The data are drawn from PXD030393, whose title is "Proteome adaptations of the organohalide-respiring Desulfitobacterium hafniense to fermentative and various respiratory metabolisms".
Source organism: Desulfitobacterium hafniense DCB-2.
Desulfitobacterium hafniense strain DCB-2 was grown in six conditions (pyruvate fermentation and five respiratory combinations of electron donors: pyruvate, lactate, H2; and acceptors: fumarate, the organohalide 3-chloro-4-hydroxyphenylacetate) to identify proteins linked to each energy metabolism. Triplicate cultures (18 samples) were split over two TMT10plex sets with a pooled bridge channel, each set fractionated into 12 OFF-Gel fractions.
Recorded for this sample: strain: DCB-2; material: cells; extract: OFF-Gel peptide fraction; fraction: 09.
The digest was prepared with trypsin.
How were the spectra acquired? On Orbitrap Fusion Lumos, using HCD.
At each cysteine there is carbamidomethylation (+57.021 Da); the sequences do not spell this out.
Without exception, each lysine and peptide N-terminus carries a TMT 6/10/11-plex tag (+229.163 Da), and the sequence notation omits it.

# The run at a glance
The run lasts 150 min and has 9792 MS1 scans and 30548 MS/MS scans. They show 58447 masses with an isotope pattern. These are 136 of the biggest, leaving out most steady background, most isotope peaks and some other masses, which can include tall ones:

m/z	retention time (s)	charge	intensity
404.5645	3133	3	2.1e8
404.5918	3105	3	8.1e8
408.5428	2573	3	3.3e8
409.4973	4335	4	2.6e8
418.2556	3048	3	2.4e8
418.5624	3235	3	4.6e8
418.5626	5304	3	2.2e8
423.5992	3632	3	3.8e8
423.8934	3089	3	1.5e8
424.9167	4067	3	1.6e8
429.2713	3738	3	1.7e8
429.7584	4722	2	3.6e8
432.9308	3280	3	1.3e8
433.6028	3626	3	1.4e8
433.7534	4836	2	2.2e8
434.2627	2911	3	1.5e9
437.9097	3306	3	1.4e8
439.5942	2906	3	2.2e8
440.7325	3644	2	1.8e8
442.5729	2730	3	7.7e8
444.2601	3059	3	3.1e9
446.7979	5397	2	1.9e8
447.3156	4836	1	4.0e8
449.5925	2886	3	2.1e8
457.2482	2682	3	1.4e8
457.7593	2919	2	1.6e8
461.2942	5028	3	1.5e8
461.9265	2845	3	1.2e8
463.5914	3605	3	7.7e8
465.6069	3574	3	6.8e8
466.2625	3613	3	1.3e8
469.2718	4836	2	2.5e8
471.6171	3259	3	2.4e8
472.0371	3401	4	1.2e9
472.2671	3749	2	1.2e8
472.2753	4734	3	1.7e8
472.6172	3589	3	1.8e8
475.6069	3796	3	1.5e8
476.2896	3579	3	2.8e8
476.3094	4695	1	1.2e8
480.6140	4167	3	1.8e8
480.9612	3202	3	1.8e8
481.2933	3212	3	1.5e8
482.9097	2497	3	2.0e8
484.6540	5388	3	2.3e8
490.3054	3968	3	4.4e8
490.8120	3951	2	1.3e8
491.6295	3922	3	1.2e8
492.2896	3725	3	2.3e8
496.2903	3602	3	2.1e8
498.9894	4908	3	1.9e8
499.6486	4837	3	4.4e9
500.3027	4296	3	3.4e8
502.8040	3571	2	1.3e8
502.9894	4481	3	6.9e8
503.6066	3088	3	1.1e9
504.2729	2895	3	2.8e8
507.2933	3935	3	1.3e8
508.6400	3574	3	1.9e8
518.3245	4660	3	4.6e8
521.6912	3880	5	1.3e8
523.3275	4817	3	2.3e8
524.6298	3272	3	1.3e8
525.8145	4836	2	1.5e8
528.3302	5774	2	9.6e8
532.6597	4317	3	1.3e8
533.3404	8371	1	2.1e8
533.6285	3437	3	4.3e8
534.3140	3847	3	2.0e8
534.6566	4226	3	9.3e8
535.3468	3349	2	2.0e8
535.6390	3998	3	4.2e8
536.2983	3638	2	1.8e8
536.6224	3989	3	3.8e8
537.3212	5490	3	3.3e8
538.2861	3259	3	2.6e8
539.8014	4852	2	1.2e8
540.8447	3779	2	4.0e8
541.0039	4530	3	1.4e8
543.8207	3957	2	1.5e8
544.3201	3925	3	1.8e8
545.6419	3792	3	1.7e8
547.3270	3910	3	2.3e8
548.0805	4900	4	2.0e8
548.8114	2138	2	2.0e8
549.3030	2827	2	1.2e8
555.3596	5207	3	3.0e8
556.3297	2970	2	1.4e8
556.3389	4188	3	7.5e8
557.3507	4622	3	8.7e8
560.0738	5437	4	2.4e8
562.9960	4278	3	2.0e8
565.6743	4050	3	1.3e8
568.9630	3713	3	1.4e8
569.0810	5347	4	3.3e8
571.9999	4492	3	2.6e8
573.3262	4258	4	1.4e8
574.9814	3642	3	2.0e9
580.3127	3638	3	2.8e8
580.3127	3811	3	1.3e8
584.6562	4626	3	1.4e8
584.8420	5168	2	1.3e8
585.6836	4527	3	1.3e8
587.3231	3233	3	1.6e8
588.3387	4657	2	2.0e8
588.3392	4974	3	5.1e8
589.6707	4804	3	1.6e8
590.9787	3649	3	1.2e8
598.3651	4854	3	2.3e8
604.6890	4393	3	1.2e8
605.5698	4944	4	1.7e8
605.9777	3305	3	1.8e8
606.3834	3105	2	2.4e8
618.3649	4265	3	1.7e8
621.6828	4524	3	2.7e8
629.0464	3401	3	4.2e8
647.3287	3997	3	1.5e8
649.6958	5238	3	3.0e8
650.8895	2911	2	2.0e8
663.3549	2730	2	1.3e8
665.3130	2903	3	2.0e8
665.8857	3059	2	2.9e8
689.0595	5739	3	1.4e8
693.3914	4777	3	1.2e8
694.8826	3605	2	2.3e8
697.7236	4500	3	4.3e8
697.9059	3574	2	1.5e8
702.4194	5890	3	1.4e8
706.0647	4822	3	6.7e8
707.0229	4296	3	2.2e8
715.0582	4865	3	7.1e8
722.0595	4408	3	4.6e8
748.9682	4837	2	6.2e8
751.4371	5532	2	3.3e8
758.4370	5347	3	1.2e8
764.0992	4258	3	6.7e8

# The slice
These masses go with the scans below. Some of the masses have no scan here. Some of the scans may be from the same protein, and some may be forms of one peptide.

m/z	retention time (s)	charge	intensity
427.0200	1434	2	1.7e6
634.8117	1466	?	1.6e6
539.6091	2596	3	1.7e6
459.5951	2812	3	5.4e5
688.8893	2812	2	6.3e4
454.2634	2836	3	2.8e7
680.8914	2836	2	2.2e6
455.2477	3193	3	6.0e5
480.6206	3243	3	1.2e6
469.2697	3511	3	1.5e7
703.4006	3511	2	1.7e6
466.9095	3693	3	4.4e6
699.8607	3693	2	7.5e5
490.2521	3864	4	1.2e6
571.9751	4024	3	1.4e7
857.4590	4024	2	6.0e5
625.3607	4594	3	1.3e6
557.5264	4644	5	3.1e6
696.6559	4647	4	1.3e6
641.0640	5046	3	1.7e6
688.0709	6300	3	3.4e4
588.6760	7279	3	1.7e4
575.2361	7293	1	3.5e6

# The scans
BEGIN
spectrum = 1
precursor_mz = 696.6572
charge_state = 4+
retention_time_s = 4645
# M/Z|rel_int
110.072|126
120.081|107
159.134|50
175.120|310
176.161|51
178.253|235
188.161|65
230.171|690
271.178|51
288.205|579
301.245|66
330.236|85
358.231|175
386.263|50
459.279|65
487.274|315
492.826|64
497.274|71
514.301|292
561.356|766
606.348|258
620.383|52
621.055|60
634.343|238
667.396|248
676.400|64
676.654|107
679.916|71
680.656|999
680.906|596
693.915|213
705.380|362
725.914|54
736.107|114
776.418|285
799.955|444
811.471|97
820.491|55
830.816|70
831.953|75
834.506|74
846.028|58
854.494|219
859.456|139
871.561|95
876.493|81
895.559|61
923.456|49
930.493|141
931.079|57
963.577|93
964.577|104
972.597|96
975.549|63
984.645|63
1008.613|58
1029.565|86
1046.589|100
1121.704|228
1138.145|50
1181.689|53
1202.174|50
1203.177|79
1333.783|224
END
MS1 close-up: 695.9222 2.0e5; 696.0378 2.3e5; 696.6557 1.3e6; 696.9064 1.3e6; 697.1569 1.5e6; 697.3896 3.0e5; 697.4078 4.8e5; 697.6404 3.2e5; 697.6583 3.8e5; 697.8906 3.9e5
Best match: QEFAAM(ox)AVKPDHLKPELR
Probability: 99%
Source protein: Dihydroxy-acid dehydratase (ilvD, B8FU95)
Annotated peaks: 680.656 [p-CH4SO(4+)] | 561.356 [y7(2+)] | 230.171 [whole tag] | 680.906 [p-CH4SO(4+) M+1] | 288.205 [y2] | 705.380 [b4] | 487.274 [b2] | 175.120 [y1] | 514.301 [y4] | 776.418 [b5] | 606.348 [a3] | 667.396 [y9(2+)] | 634.343 [b3] | 1121.704 [y7] | 1333.783 [y9] | 358.231 [b1] | 930.493 [b7-CH4SO] | 859.456 [b6-CH4SO] | 110.072 [immonium H] | 120.081 [immonium F] | 871.561 [y5] | 1029.565 [b8-CH4SO] | 330.236 [a1] | 831.953 [b11(2+)] | 497.274 [y4-NH3] | 459.279 [a2] | 492.826 [y6(2+)] | 984.645 [y6] | 895.559 [y11(2+)] | 621.055 [y12(3+)] | 846.028 [y10(2+)] | 931.079 [y12(2+)] | 820.491 [internal-PDHLK] | 725.914 [b9(2+)] | 271.178 [y2-NH3] | 923.456 [b6]

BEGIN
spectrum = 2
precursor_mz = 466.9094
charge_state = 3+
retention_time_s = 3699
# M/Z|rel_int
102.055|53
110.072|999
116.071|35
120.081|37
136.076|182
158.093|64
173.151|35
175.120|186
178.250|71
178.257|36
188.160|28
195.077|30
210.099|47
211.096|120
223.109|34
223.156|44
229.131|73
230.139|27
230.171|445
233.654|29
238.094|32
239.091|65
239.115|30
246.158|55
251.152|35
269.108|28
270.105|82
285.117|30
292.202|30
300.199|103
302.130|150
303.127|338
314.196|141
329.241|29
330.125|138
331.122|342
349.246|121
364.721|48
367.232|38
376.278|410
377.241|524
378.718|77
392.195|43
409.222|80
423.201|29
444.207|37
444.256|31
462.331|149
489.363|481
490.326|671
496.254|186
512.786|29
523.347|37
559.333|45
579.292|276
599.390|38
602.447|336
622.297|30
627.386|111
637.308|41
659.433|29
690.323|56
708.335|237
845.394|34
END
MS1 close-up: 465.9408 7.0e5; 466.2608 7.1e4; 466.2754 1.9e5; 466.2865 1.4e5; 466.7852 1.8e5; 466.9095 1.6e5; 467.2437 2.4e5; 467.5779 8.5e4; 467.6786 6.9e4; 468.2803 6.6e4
Best match: FIHEM(ox)SYAR
Probability: 99%
Source protein: CRISPR-associated exonuclease Cas4 (Dhaf_3932, B8FSF9)
Annotated peaks: 110.072 [immonium H] | 490.326 [b2] | 377.241 [b1] | 230.171 [whole tag] | 579.292 [y5-CH4SO] | 708.335 [y6-CH4SO] | 496.254 [y4] | 175.120 [y1] | 136.076 [immonium Y] | 462.331 [a2] | 314.196 [b3(2+)] | 349.246 [a1] | 627.386 [b3] | 409.222 [y3] | 378.718 [b4(2+)] | 229.131 [y2-NH3] | 158.093 [y1-NH3] | 246.158 [y2] | 102.055 [immonium E] | 223.156 [internal-IH-CO] | 392.195 [y3-NH3] | 599.390 [a3] | 120.081 [immonium F] | 251.152 [internal-IH] | 845.394 [y7-CH4SO]

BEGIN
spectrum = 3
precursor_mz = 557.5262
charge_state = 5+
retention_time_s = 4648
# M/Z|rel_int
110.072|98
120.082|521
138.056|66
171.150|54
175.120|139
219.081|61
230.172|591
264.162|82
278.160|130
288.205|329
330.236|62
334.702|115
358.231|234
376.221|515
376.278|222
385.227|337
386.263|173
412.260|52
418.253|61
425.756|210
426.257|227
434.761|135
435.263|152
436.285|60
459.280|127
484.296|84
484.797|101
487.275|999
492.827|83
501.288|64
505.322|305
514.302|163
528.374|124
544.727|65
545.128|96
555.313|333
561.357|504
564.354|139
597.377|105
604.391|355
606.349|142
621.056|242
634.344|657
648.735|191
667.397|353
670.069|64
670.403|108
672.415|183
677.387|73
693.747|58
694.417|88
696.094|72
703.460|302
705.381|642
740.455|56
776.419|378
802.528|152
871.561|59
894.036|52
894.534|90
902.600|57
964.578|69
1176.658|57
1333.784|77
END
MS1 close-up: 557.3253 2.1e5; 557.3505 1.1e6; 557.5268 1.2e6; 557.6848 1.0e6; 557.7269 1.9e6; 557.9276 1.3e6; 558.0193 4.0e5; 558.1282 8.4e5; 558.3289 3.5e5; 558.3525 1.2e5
The same neutral mass as scan 1, in a different charge state and at about the same time. The peaks in common include that scan's y2, y4, y5, y6(2+), y7(2+), y9, y9(2+) and y12(3+).
Best match: QEFAAM(ox)AVKPDHLKPELR
Probability: 99%
Source protein: Dihydroxy-acid dehydratase (ilvD, B8FU95)
Annotated peaks: 487.275 [b2] | 634.344 [b3] | 705.381 [b4] | 230.172 [whole tag] | 120.082 [immonium F] | 561.357 [y7(2+)] | 776.419 [b5] | 667.397 [y9(2+)] | 288.205 [y2] | 621.056 [y12(3+)] | 358.231 [b1] | 514.302 [y4] | 606.349 [a3] | 175.120 [y1] | 564.354 [y10(3+)] | 459.280 [a2] | 528.374 [internal-AVK] | 670.403 [y13(3+) M+1] | 597.377 [y11(3+)] | 110.072 [immonium H] | 492.827 [y6(2+)] | 1333.784 [y9] | 677.387 [a4] | 544.727 [p-CH4SO(5+)] | 670.069 [y13(3+)] | 330.236 [a1] | 219.081 [internal-AM(ox)] | 436.285 [y5(2+)] | 871.561 [y5] | 693.747 [y14(3+)]
Further peaks fit a co-eluting peptide: TSHITVVVVEK [z=3] - 376.278 [y1] | 418.253 [b2] | 505.322 [y2] | 555.313 [b3] | 604.391 [y3] | 703.460 [y4] | 802.528 [y5]

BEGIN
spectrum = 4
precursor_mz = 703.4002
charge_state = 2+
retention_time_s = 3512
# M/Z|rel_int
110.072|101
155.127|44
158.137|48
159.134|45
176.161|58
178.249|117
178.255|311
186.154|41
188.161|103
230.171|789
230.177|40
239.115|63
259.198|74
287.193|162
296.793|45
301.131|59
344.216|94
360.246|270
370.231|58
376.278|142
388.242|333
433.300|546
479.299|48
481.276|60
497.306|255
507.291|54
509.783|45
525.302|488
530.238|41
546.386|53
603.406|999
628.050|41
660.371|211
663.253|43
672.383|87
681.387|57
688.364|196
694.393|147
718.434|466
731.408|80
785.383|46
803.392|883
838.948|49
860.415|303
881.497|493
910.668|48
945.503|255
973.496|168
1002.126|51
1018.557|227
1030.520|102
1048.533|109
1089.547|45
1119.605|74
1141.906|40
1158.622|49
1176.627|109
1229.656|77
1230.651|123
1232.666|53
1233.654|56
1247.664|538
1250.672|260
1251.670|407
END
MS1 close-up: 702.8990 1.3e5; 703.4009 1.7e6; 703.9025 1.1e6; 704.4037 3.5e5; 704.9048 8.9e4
Best match: GTHYDGIGK
Probability: 99%
Source protein: B3/4 domain protein (Dhaf_2205, B8FSM8)
Annotated peaks: 603.406 [y4] | 803.392 [b5] | 230.171 [whole tag] | 433.300 [y2] | 881.497 [y6] | 525.302 [b3] | 718.434 [y5] | 388.242 [b2] | 860.415 [b6] | 360.246 [a2] | 945.503 [a7] | 497.306 [a3] | 1018.557 [y7] | 660.371 [a4] | 688.364 [b4] | 973.496 [b7] | 287.193 [b1] | 694.393 [p-H2O(2+)] | 376.278 [y1] | 1030.520 [b8] | 110.072 [immonium H] | 259.198 [a1] | 1119.605 [y8] | 239.115 [internal-TH] | 301.131 [internal-HY] | 370.231 [b2-H2O] | 507.291 [b3-H2O] | 546.386 [y3] | 785.383 [b5-H2O] | 509.783 [y7(2+)]

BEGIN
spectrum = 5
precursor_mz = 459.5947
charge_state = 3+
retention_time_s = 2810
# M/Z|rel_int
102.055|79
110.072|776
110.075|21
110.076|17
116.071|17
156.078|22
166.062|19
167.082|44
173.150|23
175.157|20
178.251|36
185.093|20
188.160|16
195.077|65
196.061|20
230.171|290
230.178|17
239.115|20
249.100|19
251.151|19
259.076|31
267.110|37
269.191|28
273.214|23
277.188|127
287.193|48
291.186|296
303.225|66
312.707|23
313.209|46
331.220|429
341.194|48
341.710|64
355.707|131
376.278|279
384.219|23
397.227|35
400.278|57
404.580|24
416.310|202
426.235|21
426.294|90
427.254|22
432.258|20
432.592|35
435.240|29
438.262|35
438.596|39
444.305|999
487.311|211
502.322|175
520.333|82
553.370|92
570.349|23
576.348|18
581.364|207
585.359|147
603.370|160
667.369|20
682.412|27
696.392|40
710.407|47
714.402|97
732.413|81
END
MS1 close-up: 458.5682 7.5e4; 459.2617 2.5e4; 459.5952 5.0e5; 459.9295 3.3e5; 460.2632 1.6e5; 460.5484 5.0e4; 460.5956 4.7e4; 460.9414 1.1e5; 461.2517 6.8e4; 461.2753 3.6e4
Best match: TIHEM(diox)QK
Probability: 90%
Source protein: SAM-dependent methyltransferase (Dhaf_4215, B8FTY0)
Annotated peaks: 444.305 [b2] | 110.072 [immonium H] | 331.220 [b1] | 291.186 [b3(2+)] | 230.171 [whole tag] | 376.278 [y1] | 487.311 [y2-NH3] | 581.364 [b3] | 416.310 [a2] | 355.707 [b4(2+)] | 553.370 [a3] | 426.294 [b2-H2O] | 102.055 [immonium E] | 303.225 [a1] | 710.407 [b4] | 267.110 [internal-HE] | 682.412 [a4] | 667.369 [y3] | 239.115 [internal-HE-CO] | 251.151 [internal-IH] | 249.100 [internal-HE-H2O]

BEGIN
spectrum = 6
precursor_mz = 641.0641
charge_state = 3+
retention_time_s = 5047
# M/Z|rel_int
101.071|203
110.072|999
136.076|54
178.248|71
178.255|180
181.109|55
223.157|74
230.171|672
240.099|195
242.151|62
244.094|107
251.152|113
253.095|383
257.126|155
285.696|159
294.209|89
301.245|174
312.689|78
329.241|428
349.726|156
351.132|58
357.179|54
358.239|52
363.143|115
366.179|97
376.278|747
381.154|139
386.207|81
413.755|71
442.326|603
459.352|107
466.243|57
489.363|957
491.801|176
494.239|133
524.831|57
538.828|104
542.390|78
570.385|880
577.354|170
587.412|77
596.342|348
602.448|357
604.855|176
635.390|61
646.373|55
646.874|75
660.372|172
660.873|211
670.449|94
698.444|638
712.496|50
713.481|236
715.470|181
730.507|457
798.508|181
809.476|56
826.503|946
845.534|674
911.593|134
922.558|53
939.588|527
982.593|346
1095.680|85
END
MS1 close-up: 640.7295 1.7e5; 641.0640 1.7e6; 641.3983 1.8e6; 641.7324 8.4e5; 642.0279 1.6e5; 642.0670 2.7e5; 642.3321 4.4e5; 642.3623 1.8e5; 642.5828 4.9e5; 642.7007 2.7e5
Best match: VLQQQLHDQILK
Probability: 99%
Source protein: Transcriptional regulator, AraC family (Dhaf_4320, B8FUQ5)
Annotated peaks: 110.072 [immonium H] | 489.363 [y2] | 826.503 [b5] | 570.385 [b3] | 376.278 [y1] | 845.534 [y5] | 230.171 [whole tag] | 698.444 [b4] | 442.326 [b2] | 939.588 [b6] | 730.507 [y4] | 329.241 [b1] | 253.095 [internal-HD] | 602.448 [y3] | 596.342 [b8(2+)] | 982.593 [y6] | 713.481 [y4-NH3] | 660.873 [b9(2+) M+1] | 101.071 [immonium Q] | 798.508 [a5] | 491.801 [y6(2+)] | 301.245 [a1] | 660.372 [b9(2+)] | 257.126 [internal-QQ] | 381.154 [internal-HDQ] | 911.593 [a6] | 494.239 [internal-QLHD] | 251.152 [internal-LH] | 244.094 [internal-DQ] | 538.828 [b7(2+)] | 366.179 [internal-LHD] | 670.449 [a4] | 1095.680 [y7] | 542.390 [a3] | 223.157 [internal-LH-CO] | 242.151 [internal-LQ] | 635.390 [p-NH3(3+)] | 809.476 [b5-NH3] | 357.179 [internal-DQI] | 922.558 [b6-NH3] | 712.496 [y4-H2O]

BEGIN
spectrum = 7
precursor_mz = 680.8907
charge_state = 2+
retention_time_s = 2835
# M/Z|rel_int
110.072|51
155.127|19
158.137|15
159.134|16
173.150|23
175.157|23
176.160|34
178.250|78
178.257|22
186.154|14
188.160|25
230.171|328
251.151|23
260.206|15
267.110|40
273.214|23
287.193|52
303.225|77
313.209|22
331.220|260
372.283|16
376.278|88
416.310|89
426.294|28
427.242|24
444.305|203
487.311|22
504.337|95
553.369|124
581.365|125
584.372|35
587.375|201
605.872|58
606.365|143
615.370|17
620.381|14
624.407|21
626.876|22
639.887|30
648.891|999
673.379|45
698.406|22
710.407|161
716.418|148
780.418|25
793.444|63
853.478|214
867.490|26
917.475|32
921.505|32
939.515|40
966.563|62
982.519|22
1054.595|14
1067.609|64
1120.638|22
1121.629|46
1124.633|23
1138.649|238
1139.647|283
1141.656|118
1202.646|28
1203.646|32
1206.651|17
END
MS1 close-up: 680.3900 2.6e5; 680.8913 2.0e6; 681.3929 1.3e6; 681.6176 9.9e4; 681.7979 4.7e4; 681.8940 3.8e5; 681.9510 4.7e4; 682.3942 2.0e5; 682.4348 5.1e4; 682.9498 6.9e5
Against scan 5, this peptide measures about 16.00 Da lighter. Shared peaks include scan 5's b1, b2, b3, b4 and y1.
Best match: TIHEM(ox)QK
Probability: 99%
Source protein: SAM-dependent methyltransferase (Dhaf_4215, B8FTY0)
Annotated peaks: 648.891 [p-CH4SO(2+)] | 230.171 [whole tag] | 331.220 [b1] | 853.478 [y5-CH4SO] | 444.305 [b2] | 587.375 [y3-CH4SO] | 710.407 [b4] | 716.418 [y4-CH4SO] | 581.365 [b3] | 553.369 [a3] | 504.337 [y2] | 416.310 [a2] | 376.278 [y1] | 303.225 [a1] | 793.444 [b5-CH4SO] | 966.563 [y6-CH4SO] | 110.072 [immonium H] | 917.475 [y5] | 921.505 [b6-CH4SO] | 426.294 [b2-H2O] | 780.418 [y4] | 487.311 [y2-NH3]

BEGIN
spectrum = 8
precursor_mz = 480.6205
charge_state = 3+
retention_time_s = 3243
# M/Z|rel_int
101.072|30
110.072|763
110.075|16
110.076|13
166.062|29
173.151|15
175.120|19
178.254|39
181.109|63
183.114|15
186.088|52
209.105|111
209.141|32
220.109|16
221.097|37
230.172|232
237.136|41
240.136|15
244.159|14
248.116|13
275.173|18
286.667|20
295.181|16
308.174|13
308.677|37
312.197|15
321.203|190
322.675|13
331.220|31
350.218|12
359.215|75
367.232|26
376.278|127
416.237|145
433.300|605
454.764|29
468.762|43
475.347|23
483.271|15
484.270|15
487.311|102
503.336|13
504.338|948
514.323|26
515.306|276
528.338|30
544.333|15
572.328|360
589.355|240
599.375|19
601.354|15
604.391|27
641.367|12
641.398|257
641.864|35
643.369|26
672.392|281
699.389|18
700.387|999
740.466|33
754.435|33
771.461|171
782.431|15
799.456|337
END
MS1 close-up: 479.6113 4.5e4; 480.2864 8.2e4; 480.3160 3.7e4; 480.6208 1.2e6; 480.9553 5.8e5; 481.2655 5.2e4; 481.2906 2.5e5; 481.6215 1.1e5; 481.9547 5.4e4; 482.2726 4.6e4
Best match: EGVGQVHAGK
Probability: 99%
Source protein: Dihydroxy-acid dehydratase (ilvD, B8FU95)
Annotated peaks: 700.387 [b5] | 504.338 [y3] | 110.072 [immonium H] | 433.300 [y2] | 572.328 [b4] | 799.456 [b6] | 672.392 [a5] | 515.306 [b3] | 641.398 [y4] | 230.172 [whole tag] | 321.203 [y4(2+)] | 771.461 [a6] | 416.237 [b2] | 376.278 [y1] | 209.105 [internal-HA] | 487.311 [a3] | 359.215 [b1] | 181.109 [internal-HA-CO] | 186.088 [internal-GQ] | 468.762 [b7(2+)] | 237.136 [internal-VH] | 740.466 [y5] | 209.141 [internal-VH-CO] | 331.220 [a1] | 101.072 [immonium Q] | 454.764 [y7-NH3(2+)] | 782.431 [b6-NH3] | 544.333 [a4] | 244.159 [y3-NH3(2+)] | 308.174 [internal-VHA]

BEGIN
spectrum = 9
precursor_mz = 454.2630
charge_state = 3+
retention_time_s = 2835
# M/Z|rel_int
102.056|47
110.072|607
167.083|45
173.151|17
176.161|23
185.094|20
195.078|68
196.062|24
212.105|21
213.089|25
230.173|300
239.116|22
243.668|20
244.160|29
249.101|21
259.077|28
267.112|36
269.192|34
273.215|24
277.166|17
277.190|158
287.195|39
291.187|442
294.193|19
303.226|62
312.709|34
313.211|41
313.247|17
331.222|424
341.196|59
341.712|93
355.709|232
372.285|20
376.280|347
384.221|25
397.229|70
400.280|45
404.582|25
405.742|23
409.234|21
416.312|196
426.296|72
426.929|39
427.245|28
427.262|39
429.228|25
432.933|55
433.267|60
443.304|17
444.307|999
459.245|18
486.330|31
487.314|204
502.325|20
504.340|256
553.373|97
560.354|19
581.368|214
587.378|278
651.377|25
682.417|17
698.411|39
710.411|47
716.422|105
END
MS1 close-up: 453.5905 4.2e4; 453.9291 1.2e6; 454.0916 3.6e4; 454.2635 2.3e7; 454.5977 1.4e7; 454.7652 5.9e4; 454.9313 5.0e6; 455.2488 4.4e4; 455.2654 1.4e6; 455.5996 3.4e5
The same neutral mass as scan 7, in a different charge state and at about the same time. Recurring here: that scan's b1, b2, b3, b4, y1 and y2.
Best match: TIHEM(ox)QK
Probability: 99%
Source protein: SAM-dependent methyltransferase (Dhaf_4215, B8FTY0)
Annotated peaks: 444.307 [b2] | 110.072 [immonium H] | 291.187 [b3(2+)] | 331.222 [b1] | 376.280 [y1] | 230.173 [whole tag] | 587.378 [y3-CH4SO] | 504.340 [y2] | 355.709 [b4(2+)] | 581.368 [b3] | 487.314 [y2-NH3] | 416.312 [a2] | 716.422 [y4-CH4SO] | 553.373 [a3] | 426.296 [b2-H2O] | 303.226 [a1] | 433.267 [p-CH4SO(3+) M+1] | 432.933 [p-CH4SO(3+)] | 710.411 [b4] | 102.056 [immonium E] | 267.112 [internal-HE] | 486.330 [y2-H2O] | 244.160 [y2-NH3(2+)] | 427.245 [y5-CH4SO(2+)] | 429.228 [b5(2+)] | 651.377 [y3] | 239.116 [internal-HE-CO] | 249.101 [internal-HE-H2O] | 459.245 [y5(2+)] | 682.417 [a4]

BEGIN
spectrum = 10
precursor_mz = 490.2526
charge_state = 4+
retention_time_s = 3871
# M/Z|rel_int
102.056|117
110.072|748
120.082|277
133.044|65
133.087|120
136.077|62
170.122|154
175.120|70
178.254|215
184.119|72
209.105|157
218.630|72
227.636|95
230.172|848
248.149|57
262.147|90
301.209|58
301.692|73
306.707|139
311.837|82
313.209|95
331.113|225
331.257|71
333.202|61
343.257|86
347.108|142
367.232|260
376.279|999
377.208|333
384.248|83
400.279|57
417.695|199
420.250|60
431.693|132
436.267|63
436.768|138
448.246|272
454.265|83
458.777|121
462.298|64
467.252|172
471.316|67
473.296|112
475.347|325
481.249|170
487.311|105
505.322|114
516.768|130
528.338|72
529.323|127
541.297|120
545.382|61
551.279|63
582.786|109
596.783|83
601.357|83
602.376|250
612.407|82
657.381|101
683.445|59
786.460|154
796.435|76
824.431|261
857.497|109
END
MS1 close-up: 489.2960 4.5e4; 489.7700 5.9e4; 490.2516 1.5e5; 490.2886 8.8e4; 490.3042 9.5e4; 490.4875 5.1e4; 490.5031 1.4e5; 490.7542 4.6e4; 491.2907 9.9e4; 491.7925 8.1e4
Best match: HSSPWHACFENK
Probability: 98%
Source protein: Uncharacterized protein (Dhaf_4665, B8FXR1)
Annotated peaks: 376.279 [y1] | 230.172 [whole tag] | 110.072 [immonium H] | 120.082 [immonium F] | 824.431 [b5] | 367.232 [b1] | 481.249 [b6(2+)] | 516.768 [b7(2+)] | 541.297 [b3] | 102.056 [immonium E] | 473.296 [y2-NH3] | 227.636 [b2(2+)] | 262.147 [b3-H2O(2+)] | 454.265 [b2] | 601.357 [y3-H2O] | 596.783 [b8(2+)] | 796.435 [a5] | 218.630 [b2-H2O(2+)] | 184.119 [b1(2+)] | 133.044 [immonium C(cam)]

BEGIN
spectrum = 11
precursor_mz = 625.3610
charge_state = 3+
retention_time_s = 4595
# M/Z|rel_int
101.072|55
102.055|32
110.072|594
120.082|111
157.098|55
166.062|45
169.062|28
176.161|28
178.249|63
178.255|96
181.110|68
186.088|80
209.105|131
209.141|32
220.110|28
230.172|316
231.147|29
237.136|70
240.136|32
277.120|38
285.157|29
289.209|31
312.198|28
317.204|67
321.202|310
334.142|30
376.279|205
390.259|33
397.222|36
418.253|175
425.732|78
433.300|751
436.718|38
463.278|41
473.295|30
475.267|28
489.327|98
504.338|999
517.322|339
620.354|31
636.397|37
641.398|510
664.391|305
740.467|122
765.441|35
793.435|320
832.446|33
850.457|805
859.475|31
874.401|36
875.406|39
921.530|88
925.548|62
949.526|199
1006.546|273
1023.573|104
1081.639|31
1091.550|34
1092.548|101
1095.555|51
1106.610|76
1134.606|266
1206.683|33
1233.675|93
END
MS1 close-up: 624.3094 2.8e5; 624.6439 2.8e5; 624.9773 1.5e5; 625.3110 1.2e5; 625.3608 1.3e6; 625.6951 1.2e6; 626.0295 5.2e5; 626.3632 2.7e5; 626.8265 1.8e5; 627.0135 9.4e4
Relative to scan 8, the neutral mass is about 434.22 Da heavier. The peaks in common include that scan's y1, y2, y3, y4, y4(2+) and y5. Moved by the same mass: scan 8's b1 to 793.435 (b5 here), b2 to 850.457 (b6 here), b3 to 949.526 (b7 here), b4 to 1006.546 (b8 here), b5 to 1134.606 (b9 here).
Best match: STVFEGVGQVHAGK
Probability: 99%
Source protein: Dihydroxy-acid dehydratase (ilvD, B8FU95)
Annotated peaks: 504.338 [y3] | 850.457 [b6] | 433.300 [y2] | 110.072 [immonium H] | 641.398 [y4] | 517.322 [b3] | 793.435 [b5] | 230.172 [whole tag] | 321.202 [y4(2+)] | 664.391 [b4] | 1006.546 [b8] | 1134.606 [b9] | 376.279 [y1] | 949.526 [b7] | 418.253 [b2] | 209.105 [internal-HA] | 740.467 [y5] | 120.082 [immonium F] | 489.327 [a3] | 1233.675 [b10] | 921.530 [a7] | 186.088 [internal-GQ] | 1106.610 [a9] | 237.136 [internal-VH] | 181.110 [internal-HA-CO] | 317.204 [b1] | 925.548 [y7] | 157.098 [internal-GV] | 101.072 [immonium Q] | 463.278 [y7(2+)] | 277.120 [internal-FE] | 636.397 [a4] | 765.441 [a5] | 390.259 [a2] | 832.446 [b6-H2O] | 102.055 [immonium E] | 209.141 [internal-VH-CO] | 289.209 [a1] | 1081.639 [y9] | 334.142 [internal-FEG] | 285.157 [internal-VGQ]

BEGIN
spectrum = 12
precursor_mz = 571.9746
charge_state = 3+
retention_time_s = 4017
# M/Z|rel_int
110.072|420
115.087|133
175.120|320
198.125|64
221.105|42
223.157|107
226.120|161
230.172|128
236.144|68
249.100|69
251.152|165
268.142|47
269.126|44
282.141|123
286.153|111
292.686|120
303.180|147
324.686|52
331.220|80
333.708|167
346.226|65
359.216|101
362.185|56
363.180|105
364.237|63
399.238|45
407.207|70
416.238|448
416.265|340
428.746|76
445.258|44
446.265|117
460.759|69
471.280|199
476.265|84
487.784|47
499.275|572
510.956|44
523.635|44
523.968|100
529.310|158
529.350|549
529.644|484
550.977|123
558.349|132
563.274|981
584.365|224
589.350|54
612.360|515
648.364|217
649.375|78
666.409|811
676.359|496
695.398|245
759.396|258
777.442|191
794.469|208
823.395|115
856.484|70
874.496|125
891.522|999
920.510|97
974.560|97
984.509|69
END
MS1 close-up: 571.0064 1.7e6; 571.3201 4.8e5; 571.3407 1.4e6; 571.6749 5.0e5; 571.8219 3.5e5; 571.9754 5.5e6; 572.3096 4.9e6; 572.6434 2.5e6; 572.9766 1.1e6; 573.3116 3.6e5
Best match: EGM(ox)IM(ox)PQHLIQR
Probability: 99%
Source protein: Acetolactate synthase (Dhaf_3617, B8FQU7)
Annotated peaks: 891.522 [y7] | 563.274 [b3] | 666.409 [y5] | 499.275 [b3-CH4SO] | 529.350 [y4] | 612.360 [b4-CH4SO] | 676.359 [b4] | 416.238 [b2] | 110.072 [immonium H] | 416.265 [y3] | 175.120 [y1] | 759.396 [b5-CH4SO] | 648.364 [a4] | 794.469 [y6] | 777.442 [y6-NH3] | 333.708 [y5(2+)] | 251.152 [internal-HL] | 226.120 [internal-PQ] | 303.180 [y2] | 230.172 [whole tag] | 874.496 [y7-NH3] | 446.265 [y7(2+)] | 823.395 [b5] | 286.153 [y2-NH3] | 223.157 [internal-HL-CO] | 363.180 [internal-PQH] | 359.216 [b1] | 974.560 [y8-CH4SO] | 476.265 [internal-PQHL] | 331.220 [a1] | 984.509 [b7-CH4SO] | 198.125 [internal-PQ-CO] | 364.237 [internal-HLI] | 589.350 [internal-PQHLI] | 399.238 [y3-NH3]

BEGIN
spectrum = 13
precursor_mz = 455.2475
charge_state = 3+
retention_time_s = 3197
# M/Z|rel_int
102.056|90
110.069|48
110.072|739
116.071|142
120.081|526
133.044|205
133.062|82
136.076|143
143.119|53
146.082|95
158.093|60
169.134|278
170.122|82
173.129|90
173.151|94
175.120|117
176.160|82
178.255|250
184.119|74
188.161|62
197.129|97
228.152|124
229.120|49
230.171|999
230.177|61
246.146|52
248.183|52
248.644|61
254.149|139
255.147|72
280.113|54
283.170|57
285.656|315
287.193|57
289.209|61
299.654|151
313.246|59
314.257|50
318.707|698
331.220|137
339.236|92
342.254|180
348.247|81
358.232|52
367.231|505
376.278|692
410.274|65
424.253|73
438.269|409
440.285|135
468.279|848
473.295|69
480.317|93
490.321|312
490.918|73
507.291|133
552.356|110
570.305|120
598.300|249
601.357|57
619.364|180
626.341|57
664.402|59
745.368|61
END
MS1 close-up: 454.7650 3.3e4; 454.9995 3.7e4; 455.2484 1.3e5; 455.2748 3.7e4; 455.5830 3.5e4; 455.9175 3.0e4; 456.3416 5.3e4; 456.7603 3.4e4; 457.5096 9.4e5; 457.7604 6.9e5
Compared with scan 10, the neutral mass is about 594.26 Da lighter. Shared peaks include scan 10's b1, b1(2+) and y1. Moved by the same mass, divided by the ion's charge: scan 10's b8(2+) to 299.654 (b3(2+) here).
Best match: HACFENK
Probability: 98%
Source protein: Uncharacterized protein (Dhaf_4665, B8FXR1)
Annotated peaks: 230.171 [whole tag] | 110.072 [immonium H] | 376.278 [y1] | 120.081 [immonium F] | 367.231 [b1] | 438.269 [b2] | 490.321 [y2] | 598.300 [b3] | 133.044 [immonium C(cam)] | 619.364 [y3] | 299.654 [b3(2+)] | 570.305 [a3] | 339.236 [a1] | 102.056 [immonium E] | 184.119 [b1(2+)] | 473.295 [y2-NH3] | 410.274 [a2] | 745.368 [b4] | 601.357 [y3-H2O]

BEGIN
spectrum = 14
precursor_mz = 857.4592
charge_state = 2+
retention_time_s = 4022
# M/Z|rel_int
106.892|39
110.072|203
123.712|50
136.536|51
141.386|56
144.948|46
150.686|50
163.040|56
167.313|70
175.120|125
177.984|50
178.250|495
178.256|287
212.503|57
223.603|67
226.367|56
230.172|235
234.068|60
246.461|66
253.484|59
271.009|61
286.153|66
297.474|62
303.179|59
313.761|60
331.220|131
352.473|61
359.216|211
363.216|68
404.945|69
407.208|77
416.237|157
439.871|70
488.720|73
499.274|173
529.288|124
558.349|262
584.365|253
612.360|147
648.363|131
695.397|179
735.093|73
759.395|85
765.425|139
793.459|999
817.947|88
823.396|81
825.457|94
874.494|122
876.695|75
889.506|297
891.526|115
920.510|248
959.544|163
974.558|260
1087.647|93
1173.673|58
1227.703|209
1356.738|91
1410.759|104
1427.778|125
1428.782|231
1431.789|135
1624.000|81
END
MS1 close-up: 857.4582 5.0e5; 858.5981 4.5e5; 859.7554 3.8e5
The same neutral mass as scan 12, at another charge and at about the same time. The peaks in common include scan 12's b1, b2, b5, y1, y2 and y7.
Best match: EGM(ox)IM(ox)PQHLIQR
Probability: 90%
Source protein: Acetolactate synthase (Dhaf_3617, B8FQU7)
Annotated peaks: 974.558 [y8-CH4SO] | 230.172 [whole tag] | 359.216 [b1] | 110.072 [immonium H] | 499.274 [b3-CH4SO] | 416.237 [b2] | 612.360 [b4-CH4SO] | 331.220 [a1] | 175.120 [y1] | 874.494 [y7-NH3] | 891.526 [y7] | 825.457 [p-CH4SO(2+)] | 1087.647 [y9-CH4SO] | 759.395 [b5-CH4SO] | 823.396 [b5] | 286.153 [y2-NH3] | 303.179 [y2]

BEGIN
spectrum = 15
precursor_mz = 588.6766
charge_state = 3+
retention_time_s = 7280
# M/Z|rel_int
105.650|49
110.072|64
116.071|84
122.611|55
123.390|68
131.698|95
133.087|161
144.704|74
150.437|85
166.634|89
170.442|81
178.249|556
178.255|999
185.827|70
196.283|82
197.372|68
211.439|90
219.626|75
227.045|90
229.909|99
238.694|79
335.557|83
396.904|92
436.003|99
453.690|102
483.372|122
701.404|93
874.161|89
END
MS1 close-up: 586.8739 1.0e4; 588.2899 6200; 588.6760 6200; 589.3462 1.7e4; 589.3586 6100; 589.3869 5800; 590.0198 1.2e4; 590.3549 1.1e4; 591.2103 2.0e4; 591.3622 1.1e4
Best match: unidentified

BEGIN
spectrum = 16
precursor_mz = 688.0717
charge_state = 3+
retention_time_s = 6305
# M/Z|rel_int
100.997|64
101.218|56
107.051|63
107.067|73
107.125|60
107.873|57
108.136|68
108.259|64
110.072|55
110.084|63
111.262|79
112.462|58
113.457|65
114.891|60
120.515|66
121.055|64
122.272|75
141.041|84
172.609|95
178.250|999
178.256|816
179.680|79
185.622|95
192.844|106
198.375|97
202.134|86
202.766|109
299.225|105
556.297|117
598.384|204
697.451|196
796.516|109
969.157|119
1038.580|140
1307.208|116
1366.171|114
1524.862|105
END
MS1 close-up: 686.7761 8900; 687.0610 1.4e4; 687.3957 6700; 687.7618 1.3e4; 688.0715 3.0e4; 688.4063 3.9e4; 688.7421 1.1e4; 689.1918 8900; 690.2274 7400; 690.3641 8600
Best match: no confident match

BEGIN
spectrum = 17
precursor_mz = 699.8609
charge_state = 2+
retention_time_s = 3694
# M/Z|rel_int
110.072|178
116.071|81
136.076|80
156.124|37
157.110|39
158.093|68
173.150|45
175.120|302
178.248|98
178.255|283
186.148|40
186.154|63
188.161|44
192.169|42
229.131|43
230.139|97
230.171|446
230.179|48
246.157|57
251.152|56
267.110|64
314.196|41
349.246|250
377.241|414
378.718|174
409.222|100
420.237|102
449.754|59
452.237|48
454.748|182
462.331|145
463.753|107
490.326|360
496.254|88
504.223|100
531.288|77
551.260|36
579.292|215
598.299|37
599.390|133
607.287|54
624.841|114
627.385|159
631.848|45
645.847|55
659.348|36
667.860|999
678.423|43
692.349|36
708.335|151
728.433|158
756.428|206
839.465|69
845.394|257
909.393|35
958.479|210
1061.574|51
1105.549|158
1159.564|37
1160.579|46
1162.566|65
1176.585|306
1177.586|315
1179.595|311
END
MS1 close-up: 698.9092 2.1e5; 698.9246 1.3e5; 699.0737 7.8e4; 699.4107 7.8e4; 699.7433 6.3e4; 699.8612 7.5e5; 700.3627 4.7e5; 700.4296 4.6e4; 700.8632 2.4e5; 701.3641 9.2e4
The same neutral mass as scan 2, at another charge and at about the same time. Shared peaks include that scan's b1, b2, b3, b4(2+), y1, y2, y3 and y4.
Best match: FIHEM(ox)SYAR
Probability: 99%
Source protein: CRISPR-associated exonuclease Cas4 (Dhaf_3932, B8FSF9)
Annotated peaks: 667.860 [p-CH4SO(2+)] | 230.171 [whole tag] | 377.241 [b1] | 490.326 [b2] | 175.120 [y1] | 845.394 [y7-CH4SO] | 349.246 [a1] | 579.292 [y5-CH4SO] | 958.479 [y8-CH4SO] | 756.428 [b4] | 110.072 [immonium H] | 378.718 [b4(2+)] | 627.385 [b3] | 728.433 [a4] | 708.335 [y6-CH4SO] | 462.331 [a2] | 599.390 [a3] | 409.222 [y3] | 496.254 [y4] | 136.076 [immonium Y] | 839.465 [b5-CH4SO] | 158.093 [y1-NH3] | 246.157 [y2] | 452.237 [b5(2+)] | 229.131 [y2-NH3] | 157.110 [y1-H2O] | 909.393 [y7]

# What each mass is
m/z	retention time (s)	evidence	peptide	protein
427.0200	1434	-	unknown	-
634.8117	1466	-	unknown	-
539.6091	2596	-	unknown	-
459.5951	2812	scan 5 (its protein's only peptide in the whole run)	TIHEM(diox)QK	SAM-dependent methyltransferase (B8FTY0) (rests on one peptide)
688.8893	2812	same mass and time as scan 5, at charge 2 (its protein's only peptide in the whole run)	TIHEM(diox)QK	SAM-dependent methyltransferase (B8FTY0) (rests on one peptide)
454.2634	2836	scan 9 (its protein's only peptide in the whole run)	TIHEM(ox)QK	SAM-dependent methyltransferase (B8FTY0) (rests on one peptide)
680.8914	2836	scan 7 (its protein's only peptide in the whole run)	TIHEM(ox)QK	SAM-dependent methyltransferase (B8FTY0) (rests on one peptide)
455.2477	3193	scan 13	HACFENK	Uncharacterized protein (B8FXR1)
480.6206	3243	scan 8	EGVGQVHAGK	ilvD
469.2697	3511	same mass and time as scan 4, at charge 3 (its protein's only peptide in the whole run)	GTHYDGIGK	B3/4 domain protein (B8FSM8) (rests on one peptide)
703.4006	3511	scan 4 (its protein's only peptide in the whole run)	GTHYDGIGK	B3/4 domain protein (B8FSM8) (rests on one peptide)
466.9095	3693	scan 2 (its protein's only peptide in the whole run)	FIHEM(ox)SYAR	CRISPR-associated exonuclease Cas4 (B8FSF9) (rests on one peptide)
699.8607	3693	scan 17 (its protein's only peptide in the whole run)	FIHEM(ox)SYAR	CRISPR-associated exonuclease Cas4 (B8FSF9) (rests on one peptide)
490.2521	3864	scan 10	HSSPWHACFENK	Uncharacterized protein (B8FXR1)
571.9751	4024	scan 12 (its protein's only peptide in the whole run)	EGM(ox)IM(ox)PQHLIQR	Acetolactate synthase (B8FQU7) (rests on one peptide)
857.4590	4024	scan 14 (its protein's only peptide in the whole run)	EGM(ox)IM(ox)PQHLIQR	Acetolactate synthase (B8FQU7) (rests on one peptide)
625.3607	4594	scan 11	STVFEGVGQVHAGK	ilvD
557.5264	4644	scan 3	QEFAAM(ox)AVKPDHLKPELR	ilvD
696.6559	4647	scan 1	QEFAAM(ox)AVKPDHLKPELR	ilvD
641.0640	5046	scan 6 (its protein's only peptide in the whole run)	VLQQQLHDQILK	Transcriptional regulator, AraC family (B8FUQ5) (rests on one peptide)
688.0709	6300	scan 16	unknown	-
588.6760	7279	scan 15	unknown	-
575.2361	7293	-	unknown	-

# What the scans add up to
- Scans 1, 3, 8 and 11: 3 peptides of Dihydroxy-acid dehydratase (ilvD, B8FU95). These scans cover residues 158-171 and 521-538 of its 563 residues.
- Scans 10 and 13: 2 peptides of Uncharacterized protein (Dhaf_4665, B8FXR1). These scans cover residues 125-136 of its 233 residues.